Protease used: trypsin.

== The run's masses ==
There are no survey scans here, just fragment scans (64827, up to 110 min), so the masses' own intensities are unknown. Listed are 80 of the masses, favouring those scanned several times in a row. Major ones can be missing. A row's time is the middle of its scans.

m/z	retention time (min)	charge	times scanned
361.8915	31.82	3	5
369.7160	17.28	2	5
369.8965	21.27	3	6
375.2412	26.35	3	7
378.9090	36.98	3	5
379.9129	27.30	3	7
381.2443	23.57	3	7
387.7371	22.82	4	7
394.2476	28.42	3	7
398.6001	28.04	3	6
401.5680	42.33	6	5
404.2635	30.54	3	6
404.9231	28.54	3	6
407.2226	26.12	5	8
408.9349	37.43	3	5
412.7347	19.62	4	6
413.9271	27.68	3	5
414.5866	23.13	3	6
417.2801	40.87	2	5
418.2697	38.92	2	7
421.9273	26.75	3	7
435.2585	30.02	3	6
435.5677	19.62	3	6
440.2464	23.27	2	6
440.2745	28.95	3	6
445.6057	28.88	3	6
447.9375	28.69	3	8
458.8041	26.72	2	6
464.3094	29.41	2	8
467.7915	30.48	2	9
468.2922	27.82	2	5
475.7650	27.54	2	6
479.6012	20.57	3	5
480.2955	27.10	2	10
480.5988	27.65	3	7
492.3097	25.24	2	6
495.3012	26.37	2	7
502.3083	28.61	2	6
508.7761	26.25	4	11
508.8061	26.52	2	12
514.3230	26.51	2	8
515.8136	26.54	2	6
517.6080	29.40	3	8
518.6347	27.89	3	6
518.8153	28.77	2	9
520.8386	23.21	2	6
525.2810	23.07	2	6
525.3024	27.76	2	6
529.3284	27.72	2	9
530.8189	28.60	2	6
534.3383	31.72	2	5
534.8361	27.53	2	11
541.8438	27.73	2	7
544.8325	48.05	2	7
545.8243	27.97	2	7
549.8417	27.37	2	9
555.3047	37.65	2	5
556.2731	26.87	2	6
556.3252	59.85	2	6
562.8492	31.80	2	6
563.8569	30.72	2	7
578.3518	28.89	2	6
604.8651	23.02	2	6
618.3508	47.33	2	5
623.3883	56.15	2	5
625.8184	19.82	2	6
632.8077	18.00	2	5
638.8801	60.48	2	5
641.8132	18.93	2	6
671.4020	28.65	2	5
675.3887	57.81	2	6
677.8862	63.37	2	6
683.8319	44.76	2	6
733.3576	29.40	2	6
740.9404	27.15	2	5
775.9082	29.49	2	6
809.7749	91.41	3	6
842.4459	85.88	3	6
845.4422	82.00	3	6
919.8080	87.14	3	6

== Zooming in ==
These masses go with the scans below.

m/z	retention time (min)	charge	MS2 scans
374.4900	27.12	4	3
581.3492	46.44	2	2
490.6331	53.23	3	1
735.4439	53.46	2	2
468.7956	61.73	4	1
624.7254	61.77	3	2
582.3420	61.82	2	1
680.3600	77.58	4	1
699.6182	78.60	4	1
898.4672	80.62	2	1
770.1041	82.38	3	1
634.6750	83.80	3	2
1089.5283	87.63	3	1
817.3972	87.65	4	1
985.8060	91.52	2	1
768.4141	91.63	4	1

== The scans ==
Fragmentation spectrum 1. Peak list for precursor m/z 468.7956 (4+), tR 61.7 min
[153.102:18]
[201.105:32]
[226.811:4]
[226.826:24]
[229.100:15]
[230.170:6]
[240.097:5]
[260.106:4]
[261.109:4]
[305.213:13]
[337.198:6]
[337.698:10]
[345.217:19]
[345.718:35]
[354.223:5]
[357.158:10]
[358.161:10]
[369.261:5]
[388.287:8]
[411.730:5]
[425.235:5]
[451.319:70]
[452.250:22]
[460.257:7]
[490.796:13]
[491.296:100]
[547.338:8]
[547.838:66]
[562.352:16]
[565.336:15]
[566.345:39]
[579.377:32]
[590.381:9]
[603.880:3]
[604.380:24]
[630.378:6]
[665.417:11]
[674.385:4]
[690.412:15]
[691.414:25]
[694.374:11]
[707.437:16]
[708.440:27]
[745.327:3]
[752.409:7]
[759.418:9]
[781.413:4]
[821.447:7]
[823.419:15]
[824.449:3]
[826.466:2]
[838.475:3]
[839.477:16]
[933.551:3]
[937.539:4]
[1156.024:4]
Fragment ions: y1 +K(+304.21) at 451.319, y2 +D at 566.345, y3 +V at 665.417, b1 2+ +(+304.21)-K(+304.21) at 369.261, b3 2+ +ED at 491.296, b4 2+ +L at 547.838, b5 2+ +L at 604.380, internal EDL at 358.161, tag ion at 305.213
Rank 1: (+304.21)-K(+304.21)EDLLVDK(+304.21) - secure, 99%

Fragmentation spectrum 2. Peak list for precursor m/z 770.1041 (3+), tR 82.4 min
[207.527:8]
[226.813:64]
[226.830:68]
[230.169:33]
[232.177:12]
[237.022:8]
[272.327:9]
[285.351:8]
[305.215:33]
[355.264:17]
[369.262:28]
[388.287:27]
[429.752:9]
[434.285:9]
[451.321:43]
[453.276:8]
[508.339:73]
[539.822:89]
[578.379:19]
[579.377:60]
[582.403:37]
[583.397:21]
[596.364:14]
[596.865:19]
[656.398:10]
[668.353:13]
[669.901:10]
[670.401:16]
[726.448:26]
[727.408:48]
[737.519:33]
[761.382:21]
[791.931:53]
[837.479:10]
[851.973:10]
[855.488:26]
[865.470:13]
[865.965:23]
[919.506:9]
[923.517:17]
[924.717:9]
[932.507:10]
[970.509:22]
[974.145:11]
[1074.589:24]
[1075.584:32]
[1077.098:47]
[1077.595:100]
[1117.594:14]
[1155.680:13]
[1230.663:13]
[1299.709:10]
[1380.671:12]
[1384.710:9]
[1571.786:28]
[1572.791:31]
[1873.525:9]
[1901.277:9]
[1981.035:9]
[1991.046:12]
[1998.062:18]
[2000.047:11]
Fragment ions: y1 +K(+304.21) at 451.321, y2 +G at 508.339, y3 +A at 579.377, y4 +F at 726.448, y5 +E at 855.488, y6 +D at 970.509, y7 +F at 1117.594, y8 +L at 1230.663, y11 +PQ(+0.98)D at 1571.786, b1 +(+304.21)-K(+304.21) at 737.519, b1 2+ at 369.262, b4 2+ +PQ(+0.98)D at 539.822, b5 2+ +L at 596.364, b6 2+ +F at 669.901, b7 2+ +D at 727.408, b8 2+ +E at 791.931, b9 2+ +F at 865.470, y1-NH3 at 434.285, y5-H2O at 837.479, tag ion at 305.215, b5 2+ isotope at 596.865, b6 2+ isotope at 670.401, b9 2+ isotope at 865.965, y11 isotope at 1572.791
Rank 1: (+304.21)-K(+304.21)PQ(+0.98)DLFDEFAGK(+304.21) - probable, 95%

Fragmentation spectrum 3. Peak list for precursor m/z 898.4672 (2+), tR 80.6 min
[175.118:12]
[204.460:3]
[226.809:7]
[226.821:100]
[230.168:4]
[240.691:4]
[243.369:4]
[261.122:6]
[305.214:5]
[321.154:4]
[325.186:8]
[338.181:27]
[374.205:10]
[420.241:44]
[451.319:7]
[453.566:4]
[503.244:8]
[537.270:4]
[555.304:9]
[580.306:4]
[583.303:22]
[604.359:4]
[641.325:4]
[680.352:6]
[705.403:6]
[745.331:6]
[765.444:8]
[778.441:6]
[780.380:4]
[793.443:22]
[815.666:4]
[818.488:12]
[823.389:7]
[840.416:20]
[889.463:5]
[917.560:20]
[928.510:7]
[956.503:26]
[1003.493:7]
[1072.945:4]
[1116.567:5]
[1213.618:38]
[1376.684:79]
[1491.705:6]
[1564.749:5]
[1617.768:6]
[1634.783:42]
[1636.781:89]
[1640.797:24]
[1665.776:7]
Fragment ions: y1 +R at 175.118, y2 +Y at 338.181, y4 +LE at 580.306, y6 +PY at 840.416, y7 +Y at 1003.493, y8 +L at 1116.567, y9 +P at 1213.618, y10 +Y at 1376.684, b1 +(+304.21)-D at 420.241, b2 +Y at 583.303, b3 +P at 680.352, b4 +L at 793.443, b5 +Y at 956.503, y2-NH3 at 321.154, y6-NH3 at 823.389, a2 at 555.304, a4 at 765.444, a5 at 928.510, parent-H2O 2+ at 889.463, internal YP at 261.122, internal YPL at 374.205, internal PYLE at 503.244, internal YPLY at 537.270, tag ion at 305.214
Rank 1: (+304.21)-DYPLYPYLEYR - secure, 99%

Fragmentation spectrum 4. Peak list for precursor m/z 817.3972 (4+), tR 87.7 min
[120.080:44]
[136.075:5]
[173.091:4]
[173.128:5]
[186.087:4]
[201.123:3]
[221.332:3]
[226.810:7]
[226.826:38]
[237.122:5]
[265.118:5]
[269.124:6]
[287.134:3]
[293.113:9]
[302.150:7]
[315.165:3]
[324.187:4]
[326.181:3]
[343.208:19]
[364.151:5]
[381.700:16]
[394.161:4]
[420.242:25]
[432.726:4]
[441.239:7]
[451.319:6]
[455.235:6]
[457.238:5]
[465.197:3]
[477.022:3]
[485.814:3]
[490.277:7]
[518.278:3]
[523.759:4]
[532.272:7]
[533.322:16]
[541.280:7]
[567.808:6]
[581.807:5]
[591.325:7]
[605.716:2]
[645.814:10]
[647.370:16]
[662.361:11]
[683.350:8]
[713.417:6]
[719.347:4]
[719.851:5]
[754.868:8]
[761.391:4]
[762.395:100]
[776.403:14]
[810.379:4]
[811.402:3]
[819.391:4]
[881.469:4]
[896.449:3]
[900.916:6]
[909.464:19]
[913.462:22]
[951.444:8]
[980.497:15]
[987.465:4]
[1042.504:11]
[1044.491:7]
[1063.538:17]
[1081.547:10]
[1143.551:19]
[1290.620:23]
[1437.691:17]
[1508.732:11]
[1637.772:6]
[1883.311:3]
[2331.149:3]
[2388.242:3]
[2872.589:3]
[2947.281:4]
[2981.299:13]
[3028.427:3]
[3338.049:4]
Fragment ions: y3 +PAR at 343.208, y4 +F at 490.277, y5 +T at 591.325, y6 +A at 662.361, y7 +N at 776.403, y8 +H at 913.462, y8 2+ at 457.238, y9 +E at 1042.504, y10 +T at 1143.551, y11 +F at 1290.620, y11 2+ at 645.814, y12 +F at 1437.691, y12 2+ at 719.347, y13 +A at 1508.732, y13 2+ at 754.868, y14 +E at 1637.772, y14 2+ at 819.391, y15 2+ +Y at 900.916, y16 2+ +T at 951.444, b1 +(+304.21)-D at 420.242, b2 +L at 533.322, b3 +N at 647.370, b4 +D at 762.395, b5 +F at 909.464, b6 +A at 980.497, b7 +T at 1081.547, y3-NH3 at 326.181, y14-H2O 2+ at 810.379, b7-H2O at 1063.538, a5 at 881.469, internal AT at 173.091, internal TV-CO at 173.128, internal NA at 186.087, internal TV at 201.123, internal TY-CO at 237.122, internal TY at 265.118, internal NAT-H2O at 269.124, internal NAT at 287.134, internal YE at 293.113, internal TVN at 315.165, internal YEA at 364.151, internal TYE at 394.161, internal ATYE at 465.197, imm F at 120.080, imm Y at 136.075, y12 2+ isotope at 719.851
Rank 1: (+304.21)-DLNDFATVNATYEAFFTEHNATFPAR - secure, 99%

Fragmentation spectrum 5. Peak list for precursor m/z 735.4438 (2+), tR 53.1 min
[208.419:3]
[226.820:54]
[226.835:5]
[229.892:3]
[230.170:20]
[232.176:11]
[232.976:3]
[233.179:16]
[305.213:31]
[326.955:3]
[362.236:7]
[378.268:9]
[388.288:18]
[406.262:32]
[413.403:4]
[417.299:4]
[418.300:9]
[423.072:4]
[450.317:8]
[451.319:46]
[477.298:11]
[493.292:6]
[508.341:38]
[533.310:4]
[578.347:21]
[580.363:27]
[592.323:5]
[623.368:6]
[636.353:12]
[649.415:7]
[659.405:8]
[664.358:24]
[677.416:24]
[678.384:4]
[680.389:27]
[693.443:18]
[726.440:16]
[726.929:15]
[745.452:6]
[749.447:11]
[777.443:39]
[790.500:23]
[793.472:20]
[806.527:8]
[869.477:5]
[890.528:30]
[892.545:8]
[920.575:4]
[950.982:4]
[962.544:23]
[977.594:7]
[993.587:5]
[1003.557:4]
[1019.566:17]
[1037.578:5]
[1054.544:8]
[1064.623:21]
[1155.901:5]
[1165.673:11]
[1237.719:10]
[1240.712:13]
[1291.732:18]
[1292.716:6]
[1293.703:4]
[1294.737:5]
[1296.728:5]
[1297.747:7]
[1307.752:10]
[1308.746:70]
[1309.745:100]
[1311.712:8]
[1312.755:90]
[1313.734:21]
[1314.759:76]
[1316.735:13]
Fragment ions: y1 +K(+304.21) at 451.319, y2 +G at 508.341, y3 +D at 623.368, y4 +G at 680.389, y5 +L at 793.472, y6 +V at 892.545, y7 +T at 993.587, y8 +A at 1064.623, b1 +(+304.21)-T at 406.262, b2 +A at 477.298, b3 +T at 578.347, b4 +V at 677.416, b5 +L at 790.500, b7 +GD at 962.544, b8 +G at 1019.566, b4-H2O at 659.405, a1 at 378.268, a4 at 649.415, parent-H2O 2+ at 726.440, parent-NH3 2+ at 726.929, tag ion at 305.213
Rank 1: (+304.21)-TATVLGDGK(+304.21) - secure, 99%

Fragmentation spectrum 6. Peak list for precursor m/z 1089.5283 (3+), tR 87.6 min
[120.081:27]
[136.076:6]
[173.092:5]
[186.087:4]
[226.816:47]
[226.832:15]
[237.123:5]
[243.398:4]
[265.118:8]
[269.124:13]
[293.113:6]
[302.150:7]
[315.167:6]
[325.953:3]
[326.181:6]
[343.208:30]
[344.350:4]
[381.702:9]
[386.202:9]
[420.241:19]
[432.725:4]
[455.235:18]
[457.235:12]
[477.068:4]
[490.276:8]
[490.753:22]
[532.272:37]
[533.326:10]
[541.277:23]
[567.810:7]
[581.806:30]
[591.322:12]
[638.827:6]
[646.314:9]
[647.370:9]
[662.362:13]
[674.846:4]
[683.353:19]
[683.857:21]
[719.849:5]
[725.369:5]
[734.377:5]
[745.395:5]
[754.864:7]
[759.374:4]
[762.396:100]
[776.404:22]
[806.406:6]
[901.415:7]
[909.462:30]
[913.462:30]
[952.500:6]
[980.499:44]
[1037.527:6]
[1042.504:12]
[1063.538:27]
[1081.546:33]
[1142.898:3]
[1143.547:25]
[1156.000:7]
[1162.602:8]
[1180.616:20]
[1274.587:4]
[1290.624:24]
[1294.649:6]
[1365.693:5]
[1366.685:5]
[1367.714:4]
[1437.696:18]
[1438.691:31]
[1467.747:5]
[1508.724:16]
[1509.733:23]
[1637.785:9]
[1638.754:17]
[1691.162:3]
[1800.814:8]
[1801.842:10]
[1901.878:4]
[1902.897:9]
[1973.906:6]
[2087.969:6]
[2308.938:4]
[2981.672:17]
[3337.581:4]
Same neutral mass as scan 4, in a different charge state and at about the same time. Recurring here: scan 4's y8, y8 2+, y9, y10, y11, y12, y13 and y13 2+.
Fragment ions: y3 +PAR at 343.208, y4 +F at 490.276, y5 +T at 591.322, y6 +A at 662.362, y7 +N at 776.404, y8 +H at 913.462, y8 2+ at 457.235, y9 +E at 1042.504, y10 +T at 1143.547, y11 +F at 1290.624, y12 +F at 1437.696, y13 +A at 1508.724, y13 2+ at 754.864, y16 +TYE at 1901.878, b1 +(+304.21)-D at 420.241, b2 +L at 533.326, b3 +N at 647.370, b4 +D at 762.396, b5 +F at 909.462, b6 +A at 980.499, b7 +T at 1081.546, b8 +V at 1180.616, b9 +N at 1294.649, b10 +A at 1365.693, y3-NH3 at 326.181, y7-NH3 at 759.374, b7-H2O at 1063.538, b8-H2O at 1162.602, a6 at 952.500, internal AT at 173.092, internal NA at 186.087, internal TY-CO at 237.123, internal TY at 265.118, internal YE at 293.113, internal TVN at 315.167, internal ATVN at 386.202, imm F at 120.081, imm Y at 136.076, b10 isotope at 1366.685, y12 isotope at 1438.691, y13 isotope at 1509.733
Rank 1: (+304.21)-DLNDFATVNATYEAFFTEHNATFPAR - secure, 99%

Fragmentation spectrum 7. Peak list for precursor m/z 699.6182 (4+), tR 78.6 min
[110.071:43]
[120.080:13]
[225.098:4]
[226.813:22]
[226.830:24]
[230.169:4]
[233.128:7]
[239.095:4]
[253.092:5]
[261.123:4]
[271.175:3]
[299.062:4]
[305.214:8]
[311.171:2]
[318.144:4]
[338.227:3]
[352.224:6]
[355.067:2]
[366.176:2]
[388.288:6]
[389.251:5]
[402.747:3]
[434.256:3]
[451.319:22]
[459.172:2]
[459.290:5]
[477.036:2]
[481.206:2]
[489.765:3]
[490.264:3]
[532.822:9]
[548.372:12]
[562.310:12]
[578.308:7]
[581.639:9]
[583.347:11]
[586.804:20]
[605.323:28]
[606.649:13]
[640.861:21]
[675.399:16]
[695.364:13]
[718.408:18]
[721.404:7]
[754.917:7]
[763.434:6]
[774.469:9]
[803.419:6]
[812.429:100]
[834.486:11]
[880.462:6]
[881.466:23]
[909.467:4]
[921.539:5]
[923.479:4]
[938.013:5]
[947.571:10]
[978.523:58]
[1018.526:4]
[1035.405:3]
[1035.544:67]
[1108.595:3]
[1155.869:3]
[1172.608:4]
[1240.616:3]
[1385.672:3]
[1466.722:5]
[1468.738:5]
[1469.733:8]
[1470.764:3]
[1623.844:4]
Fragment ions: y3 +TLR at 389.251, y5 +SE at 605.323, y6 +I at 718.408, y7 +Y at 881.466, y8 +P at 978.523, y8 2+ at 489.765, y9 +G at 1035.544, y10 +H at 1172.608, y10 2+ at 586.804, b3 2+ +(+304.21)-RIE at 352.224, b4 2+ +T at 402.747, b5 2+ +L at 459.290, b6 2+ +F at 532.822, b7 2+ +T at 583.347, b8 2+ +N(+0.98) at 640.861, b10 2+ +DL at 754.917, b11 +D at 1623.844, b11 2+ at 812.429, b13 2+ +HG at 909.467, b13 3+ at 606.649, y2-NH3 at 271.175, y9-NH3 at 1018.526, b11-H2O 2+ at 803.419, parent-NH3 4+ at 695.364, internal DH-CO at 225.098, internal PY-CO at 233.128, internal DH at 253.092, internal PY at 261.123, internal GPY at 318.144, internal LDH at 366.176, internal N(+0.98)DLD at 459.172, internal DLDH at 481.206, imm H at 110.071, imm F at 120.080, tag ion at 305.214, y8 2+ isotope at 490.264
Rank 1: (+304.21)-RIETLFTN(+0.98)DLDHGPYISETLR - secure, 99%

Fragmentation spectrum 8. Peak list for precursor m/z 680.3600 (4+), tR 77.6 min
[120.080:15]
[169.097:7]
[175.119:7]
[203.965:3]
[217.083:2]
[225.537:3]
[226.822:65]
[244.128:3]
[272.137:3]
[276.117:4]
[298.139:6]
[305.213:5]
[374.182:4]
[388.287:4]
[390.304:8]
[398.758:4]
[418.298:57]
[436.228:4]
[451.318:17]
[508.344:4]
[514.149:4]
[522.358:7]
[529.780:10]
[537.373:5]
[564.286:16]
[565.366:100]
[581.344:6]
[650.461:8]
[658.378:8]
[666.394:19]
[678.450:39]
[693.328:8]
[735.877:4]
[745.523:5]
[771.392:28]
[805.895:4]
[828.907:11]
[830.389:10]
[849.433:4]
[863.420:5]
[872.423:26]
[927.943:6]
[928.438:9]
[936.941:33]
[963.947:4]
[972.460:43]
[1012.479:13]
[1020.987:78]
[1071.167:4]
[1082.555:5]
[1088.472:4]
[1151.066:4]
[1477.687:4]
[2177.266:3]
Fragment ions: y1 +R at 175.119, y3 +FN at 436.228, y4 +Q at 564.286, y5 +E at 693.328, y6 +H at 830.389, y8 +EE at 1088.472, y11 2+ +LRL at 735.877, y12 2+ +A at 771.392, y13 2+ +D at 828.907, y14 2+ +S at 872.423, y15 2+ +E at 936.941, y16 2+ +A at 972.460, y17 2+ +P at 1020.987, y19 2+ +FI at 1151.066, b1 +(+304.21)-I at 418.298, b2 +F at 565.366, b3 +I at 678.450, y2-NH3 at 272.137, y14-H2O 2+ at 863.420, y15-H2O 2+ at 927.943, y15-NH3 2+ at 928.438, y16-NH3 2+ at 963.947, y17-NH3 2+ at 1012.479, a1 at 390.304, a2 at 537.373, a3 at 650.461, internal PA at 169.097, internal ES at 217.083, internal PAE at 298.139, imm F at 120.080, tag ion at 305.213
Rank 1: (+304.21)-IFIPAESDALRLEEHEQFNR - secure, 99%

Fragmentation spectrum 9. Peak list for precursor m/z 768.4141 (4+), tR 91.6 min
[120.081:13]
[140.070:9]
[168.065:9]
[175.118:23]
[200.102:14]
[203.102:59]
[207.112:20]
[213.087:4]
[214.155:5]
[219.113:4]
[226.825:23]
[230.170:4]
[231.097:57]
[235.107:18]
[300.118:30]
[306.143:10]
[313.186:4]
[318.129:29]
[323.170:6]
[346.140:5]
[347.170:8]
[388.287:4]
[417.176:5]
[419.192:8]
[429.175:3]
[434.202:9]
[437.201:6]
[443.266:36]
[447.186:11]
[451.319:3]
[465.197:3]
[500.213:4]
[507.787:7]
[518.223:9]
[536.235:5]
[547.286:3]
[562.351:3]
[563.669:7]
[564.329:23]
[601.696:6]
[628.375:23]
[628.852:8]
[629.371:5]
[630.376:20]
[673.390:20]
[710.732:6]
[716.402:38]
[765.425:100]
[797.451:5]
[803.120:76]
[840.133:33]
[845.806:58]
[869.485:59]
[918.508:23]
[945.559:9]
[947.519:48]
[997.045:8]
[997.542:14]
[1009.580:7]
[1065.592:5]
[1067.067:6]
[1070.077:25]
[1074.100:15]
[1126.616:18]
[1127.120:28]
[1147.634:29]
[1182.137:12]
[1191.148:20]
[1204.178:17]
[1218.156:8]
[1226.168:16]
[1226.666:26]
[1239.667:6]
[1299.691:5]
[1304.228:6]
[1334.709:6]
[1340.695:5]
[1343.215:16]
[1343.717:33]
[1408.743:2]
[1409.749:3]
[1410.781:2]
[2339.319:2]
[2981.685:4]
Fragment ions: y1 +R at 175.118, y6 at 628.375, y8 2+ +TR at 443.266, y9 2+ +E at 507.787, y10 2+ +I at 564.329, y11 2+ +E at 628.852, y12 3+ +K(+304.21) at 563.669, y14 3+ +SL at 630.376, y15 2+ +E at 1009.580, y15 3+ at 673.390, y16 2+ +E at 1074.100, y16 3+ at 716.402, y17 2+ +F at 1147.634, y17 3+ at 765.425, y18 2+ +L at 1204.178, y18 3+ at 803.120, y19 3+ +Q at 845.806, y20 3+ +A at 869.485, y21 3+ +F at 918.508, y22 3+ +S at 947.519, b2 +TE at 231.097, b3 +S at 318.129, b4 +F at 465.197, b5 +A at 536.235, y9-NH3 at 997.542, y11-NH3 at 1239.667, y16-NH3 2+ at 1065.592, b2-H2O at 213.087, b3-H2O at 300.118, b4-H2O at 447.186, b5-H2O at 518.223, a2 at 203.102, a4 at 437.201, internal AQ at 200.102, internal SF-CO at 207.112, internal FA at 219.113, internal SF at 235.107, internal SFA at 306.143, internal AQL at 313.186, internal FAQ at 347.170, internal SFAQ at 434.202, internal K(+304.21)E at 562.351, imm F at 120.081
Rank 1: TESFAQLFEESLK(+304.21)EIETRPGSIVR - secure, 99%

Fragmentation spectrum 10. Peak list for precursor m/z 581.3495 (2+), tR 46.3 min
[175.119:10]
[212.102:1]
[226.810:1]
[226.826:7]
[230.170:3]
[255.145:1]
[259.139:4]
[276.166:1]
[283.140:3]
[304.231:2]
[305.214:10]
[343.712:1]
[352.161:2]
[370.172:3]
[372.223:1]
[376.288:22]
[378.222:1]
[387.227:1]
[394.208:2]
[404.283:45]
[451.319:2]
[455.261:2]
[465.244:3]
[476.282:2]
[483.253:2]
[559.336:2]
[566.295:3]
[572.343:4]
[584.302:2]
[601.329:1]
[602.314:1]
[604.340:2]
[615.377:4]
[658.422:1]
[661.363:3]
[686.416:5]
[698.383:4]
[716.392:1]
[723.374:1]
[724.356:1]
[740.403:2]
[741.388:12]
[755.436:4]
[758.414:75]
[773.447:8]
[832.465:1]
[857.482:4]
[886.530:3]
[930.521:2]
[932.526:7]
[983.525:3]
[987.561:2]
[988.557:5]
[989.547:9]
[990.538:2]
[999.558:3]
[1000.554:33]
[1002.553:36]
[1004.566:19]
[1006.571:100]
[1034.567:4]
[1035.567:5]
Fragment ions: y1 +R at 175.119, y2 +T at 276.166, y4 +SL at 476.282, y6 +GA at 604.340, y7 +G at 661.363, y8 +P at 758.414, b1 +(+304.21)-V at 404.283, b4 +PGG at 615.377, b5 +A at 686.416, b6 +S at 773.447, b7 +L at 886.530, y2-NH3 at 259.139, y3-NH3 at 372.223, y8-H2O at 740.403, y8-NH3 at 741.388, b6-H2O at 755.436, a1 at 376.288, a5 at 658.422, parent-H2O 2+ at 572.343, internal PGG at 212.102, internal PGGA at 283.140, internal PGGAS at 370.172, internal PGGASL at 483.253, tag ion at 305.214
Rank 1: (+304.21)-VPGGASLTR - secure, 99%

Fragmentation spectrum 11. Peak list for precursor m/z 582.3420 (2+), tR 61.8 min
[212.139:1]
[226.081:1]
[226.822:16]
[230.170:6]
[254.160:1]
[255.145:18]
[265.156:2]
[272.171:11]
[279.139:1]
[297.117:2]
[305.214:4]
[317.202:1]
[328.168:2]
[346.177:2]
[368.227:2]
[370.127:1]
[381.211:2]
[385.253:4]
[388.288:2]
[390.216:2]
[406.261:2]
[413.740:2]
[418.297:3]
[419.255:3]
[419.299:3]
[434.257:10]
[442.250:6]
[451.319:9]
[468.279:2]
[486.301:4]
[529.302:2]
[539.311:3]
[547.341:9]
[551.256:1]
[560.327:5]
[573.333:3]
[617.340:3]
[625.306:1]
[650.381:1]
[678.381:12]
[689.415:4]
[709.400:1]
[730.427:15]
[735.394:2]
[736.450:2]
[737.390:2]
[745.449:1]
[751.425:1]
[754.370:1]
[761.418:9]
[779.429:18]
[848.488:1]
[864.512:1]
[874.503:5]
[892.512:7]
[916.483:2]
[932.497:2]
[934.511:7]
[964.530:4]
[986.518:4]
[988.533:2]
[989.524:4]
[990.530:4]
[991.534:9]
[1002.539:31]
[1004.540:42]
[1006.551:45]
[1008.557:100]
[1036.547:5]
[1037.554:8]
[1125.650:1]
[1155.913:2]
Fragment ions: y2 +PR at 272.171, y3 +L at 385.253, y4 +T at 486.301, y5 +M at 617.340, y6 +I at 730.427, b1 +(+304.21)-E at 434.257, b2 +I at 547.341, b3 +M at 678.381, b4 +T at 779.429, b5 +L at 892.512, y2-H2O at 254.160, y2-NH3 at 255.145, y3-NH3 at 368.227, b4-H2O at 761.418, b5-H2O at 874.503, a1 at 406.261, a3 at 650.381, a5 at 864.512, parent-H2O 2+ at 573.333, internal IMT-H2O at 328.168, internal IMT at 346.177, tag ion at 305.214
Rank 1: (+304.21)-EIMTLPR - secure, 99%

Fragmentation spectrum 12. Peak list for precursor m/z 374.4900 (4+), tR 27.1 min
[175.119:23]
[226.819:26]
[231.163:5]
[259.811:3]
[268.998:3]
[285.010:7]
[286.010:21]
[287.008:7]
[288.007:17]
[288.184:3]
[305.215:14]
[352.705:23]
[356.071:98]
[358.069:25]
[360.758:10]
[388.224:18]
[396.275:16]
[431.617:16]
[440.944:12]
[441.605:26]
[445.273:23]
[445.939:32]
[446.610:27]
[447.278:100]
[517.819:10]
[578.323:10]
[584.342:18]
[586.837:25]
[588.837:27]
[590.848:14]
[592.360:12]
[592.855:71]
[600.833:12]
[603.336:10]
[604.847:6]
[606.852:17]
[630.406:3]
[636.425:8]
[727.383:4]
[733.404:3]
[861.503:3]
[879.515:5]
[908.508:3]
Fragment ions: y1 +R at 175.119, y3 2+ +IK(+304.21) at 360.758, y4 2+ +A at 396.275, y6 2+ +NE at 517.819, b1 2+ +(+304.21)-R at 231.163, b2 2+ +N at 288.184, b3 2+ +E at 352.705, b4 2+ +A at 388.224, b6 3+ +IK(+304.21) at 440.944, tag ion at 305.215
Rank 1: (+304.21)-RNEAIK(+304.21)R - probable, 90%

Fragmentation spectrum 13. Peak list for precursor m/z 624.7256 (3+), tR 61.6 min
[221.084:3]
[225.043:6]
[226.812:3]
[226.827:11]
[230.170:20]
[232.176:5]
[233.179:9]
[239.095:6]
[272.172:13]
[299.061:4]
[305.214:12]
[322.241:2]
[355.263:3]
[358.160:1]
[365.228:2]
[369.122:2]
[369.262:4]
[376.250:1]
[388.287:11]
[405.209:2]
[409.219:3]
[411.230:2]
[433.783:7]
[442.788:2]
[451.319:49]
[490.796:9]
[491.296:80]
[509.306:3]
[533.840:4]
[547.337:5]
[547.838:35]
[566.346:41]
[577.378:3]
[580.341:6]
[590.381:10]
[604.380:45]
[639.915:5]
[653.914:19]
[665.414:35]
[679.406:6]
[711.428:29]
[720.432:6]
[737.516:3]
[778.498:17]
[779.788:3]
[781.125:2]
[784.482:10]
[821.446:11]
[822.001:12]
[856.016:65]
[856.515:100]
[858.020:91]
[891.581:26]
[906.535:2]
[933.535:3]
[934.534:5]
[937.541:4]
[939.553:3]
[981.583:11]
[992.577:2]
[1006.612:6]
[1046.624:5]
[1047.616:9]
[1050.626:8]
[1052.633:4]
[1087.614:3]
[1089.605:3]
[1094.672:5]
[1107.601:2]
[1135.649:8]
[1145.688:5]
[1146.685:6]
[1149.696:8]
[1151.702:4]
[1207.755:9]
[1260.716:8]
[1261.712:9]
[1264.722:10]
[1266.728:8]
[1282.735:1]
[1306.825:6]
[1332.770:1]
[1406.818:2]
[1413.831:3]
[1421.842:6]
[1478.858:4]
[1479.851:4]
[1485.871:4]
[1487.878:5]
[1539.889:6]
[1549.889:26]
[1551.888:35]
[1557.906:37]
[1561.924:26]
Same neutral mass as scan 1, in a different charge state and at about the same time. Recurring here: scan 1's b1 2+, b3 2+, b4 2+, b5 2+, y1, y2 and y3.
Fragment ions: y1 +K(+304.21) at 451.319, y2 +D at 566.346, y3 +V at 665.414, y4 +L at 778.498, y5 +L at 891.581, y6 +D at 1006.612, y7 +E at 1135.649, b1 +(+304.21)-K(+304.21) at 737.516, b1 2+ at 369.262, b2 2+ +E at 433.783, b3 +D at 981.583, b3 2+ at 491.296, b4 +L at 1094.672, b4 2+ at 547.838, b5 +L at 1207.755, b5 2+ at 604.380, b6 +V at 1306.825, b6 2+ at 653.914, b7 +D at 1421.842, b7 2+ at 711.428, internal EDL at 358.160, tag ion at 305.214
Rank 1: (+304.21)-K(+304.21)EDLLVDK(+304.21) - secure, 99%

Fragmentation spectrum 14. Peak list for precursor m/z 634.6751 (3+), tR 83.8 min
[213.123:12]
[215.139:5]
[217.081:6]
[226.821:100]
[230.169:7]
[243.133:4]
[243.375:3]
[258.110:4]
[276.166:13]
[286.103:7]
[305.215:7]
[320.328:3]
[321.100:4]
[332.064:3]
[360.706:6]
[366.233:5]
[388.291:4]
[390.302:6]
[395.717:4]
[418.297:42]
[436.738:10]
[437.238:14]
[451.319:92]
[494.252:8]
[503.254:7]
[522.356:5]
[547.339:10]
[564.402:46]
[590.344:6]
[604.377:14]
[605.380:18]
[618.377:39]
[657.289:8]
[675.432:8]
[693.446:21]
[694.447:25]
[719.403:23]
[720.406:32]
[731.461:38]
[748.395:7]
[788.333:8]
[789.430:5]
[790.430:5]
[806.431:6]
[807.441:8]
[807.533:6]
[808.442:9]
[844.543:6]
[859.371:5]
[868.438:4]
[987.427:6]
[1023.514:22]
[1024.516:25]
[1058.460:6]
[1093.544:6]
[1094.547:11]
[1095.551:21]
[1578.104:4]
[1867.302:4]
Fragment ions: y2 +TR at 276.166, y5 +EHD at 657.289, y6 +M at 788.333, y7 +A at 859.371, y8 +Q at 987.427, y9 +A at 1058.460, b2 +(+304.21)-EL at 547.339, b3 +A at 618.377, b4 +L at 731.461, b5 +L at 844.543, tag ion at 305.215
Rank 1: (+304.21)-ELALLAQAMEHDTR - probable, 90% or (+304.21)-LEALLAQAMEHDTR - outside chance, 10%
Two adjacent residues could be the other way round.
Probably co-isolated: (+304.21)-IWDSTDALELK(+304.21)/3 at m/z 633.70, with y1 at 451.319, y2 at 564.402, b2 at 604.377, y3 at 693.446, b3 at 719.403, b4 at 806.431, b7 at 1093.544

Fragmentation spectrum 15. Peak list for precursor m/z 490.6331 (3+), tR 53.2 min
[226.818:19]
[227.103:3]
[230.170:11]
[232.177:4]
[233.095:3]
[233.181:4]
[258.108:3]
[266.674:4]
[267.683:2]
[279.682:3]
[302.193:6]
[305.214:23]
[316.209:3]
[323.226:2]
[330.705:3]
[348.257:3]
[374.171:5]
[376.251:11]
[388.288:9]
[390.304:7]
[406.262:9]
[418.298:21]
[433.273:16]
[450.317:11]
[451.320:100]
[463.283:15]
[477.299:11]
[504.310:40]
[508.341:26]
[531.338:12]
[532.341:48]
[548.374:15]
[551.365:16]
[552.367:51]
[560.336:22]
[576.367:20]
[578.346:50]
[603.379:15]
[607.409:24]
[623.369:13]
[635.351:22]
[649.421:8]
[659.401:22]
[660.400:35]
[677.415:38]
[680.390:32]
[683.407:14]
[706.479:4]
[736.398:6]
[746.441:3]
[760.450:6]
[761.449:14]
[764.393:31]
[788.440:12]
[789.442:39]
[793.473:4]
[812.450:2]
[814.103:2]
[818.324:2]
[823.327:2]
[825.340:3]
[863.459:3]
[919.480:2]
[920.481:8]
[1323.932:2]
The same neutral mass as scan 5, in a different charge state and at about the same time. Recurring here: scan 5's b2, b3, b4, y1, y2, y3, y4 and y5.
Fragment ions: y1 +K(+304.21) at 451.320, y2 +G at 508.341, y3 +D at 623.369, y4 +G at 680.390, y5 +L at 793.473, b1 +(+304.21)-T at 406.262, b2 +A at 477.299, b3 +T at 578.346, b4 +V at 677.415, b3-H2O at 560.336, b4-H2O at 659.401, a4 at 649.421, tag ion at 305.214
Rank 1: (+304.21)-TATVLGDGK(+304.21) - secure, 99%
Probably co-isolated: (+304.21)-QAMEVGVK(+304.21)/3 at m/z 490.63, with b2 at 504.310, y3 at 607.409, b3 at 635.351, y4 at 706.479, b4 at 764.393, b5 at 863.459, b6 at 920.481

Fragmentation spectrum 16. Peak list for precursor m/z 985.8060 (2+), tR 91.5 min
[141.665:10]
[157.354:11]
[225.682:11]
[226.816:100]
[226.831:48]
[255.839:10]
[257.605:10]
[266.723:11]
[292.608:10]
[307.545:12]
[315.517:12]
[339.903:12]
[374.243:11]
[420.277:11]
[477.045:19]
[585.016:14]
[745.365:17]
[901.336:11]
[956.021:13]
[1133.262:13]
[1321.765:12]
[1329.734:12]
Fragment ions: none
Rank 1: no confident match

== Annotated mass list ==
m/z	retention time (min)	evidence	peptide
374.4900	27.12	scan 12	(+304.21)-RNEAIK(+304.21)R
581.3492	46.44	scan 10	(+304.21)-VPGGASLTR
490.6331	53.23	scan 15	(+304.21)-TATVLGDGK(+304.21)
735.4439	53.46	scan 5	(+304.21)-TATVLGDGK(+304.21)
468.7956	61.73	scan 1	(+304.21)-K(+304.21)EDLLVDK(+304.21)
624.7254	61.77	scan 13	(+304.21)-K(+304.21)EDLLVDK(+304.21)
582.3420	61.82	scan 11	(+304.21)-EIMTLPR
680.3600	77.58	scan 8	(+304.21)-IFIPAESDALRLEEHEQFNR
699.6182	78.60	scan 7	(+304.21)-RIETLFTN(+0.98)DLDHGPYISETLR
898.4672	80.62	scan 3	(+304.21)-DYPLYPYLEYR
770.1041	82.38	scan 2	(+304.21)-K(+304.21)PQ(+0.98)DLFDEFAGK(+304.21)
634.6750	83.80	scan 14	(+304.21)-ELALLAQAMEHDTR
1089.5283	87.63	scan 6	(+304.21)-DLNDFATVNATYEAFFTEHNATFPAR
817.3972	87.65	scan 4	(+304.21)-DLNDFATVNATYEAFFTEHNATFPAR
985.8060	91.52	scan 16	unknown
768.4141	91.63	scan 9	TESFAQLFEESLK(+304.21)EIETRPGSIVR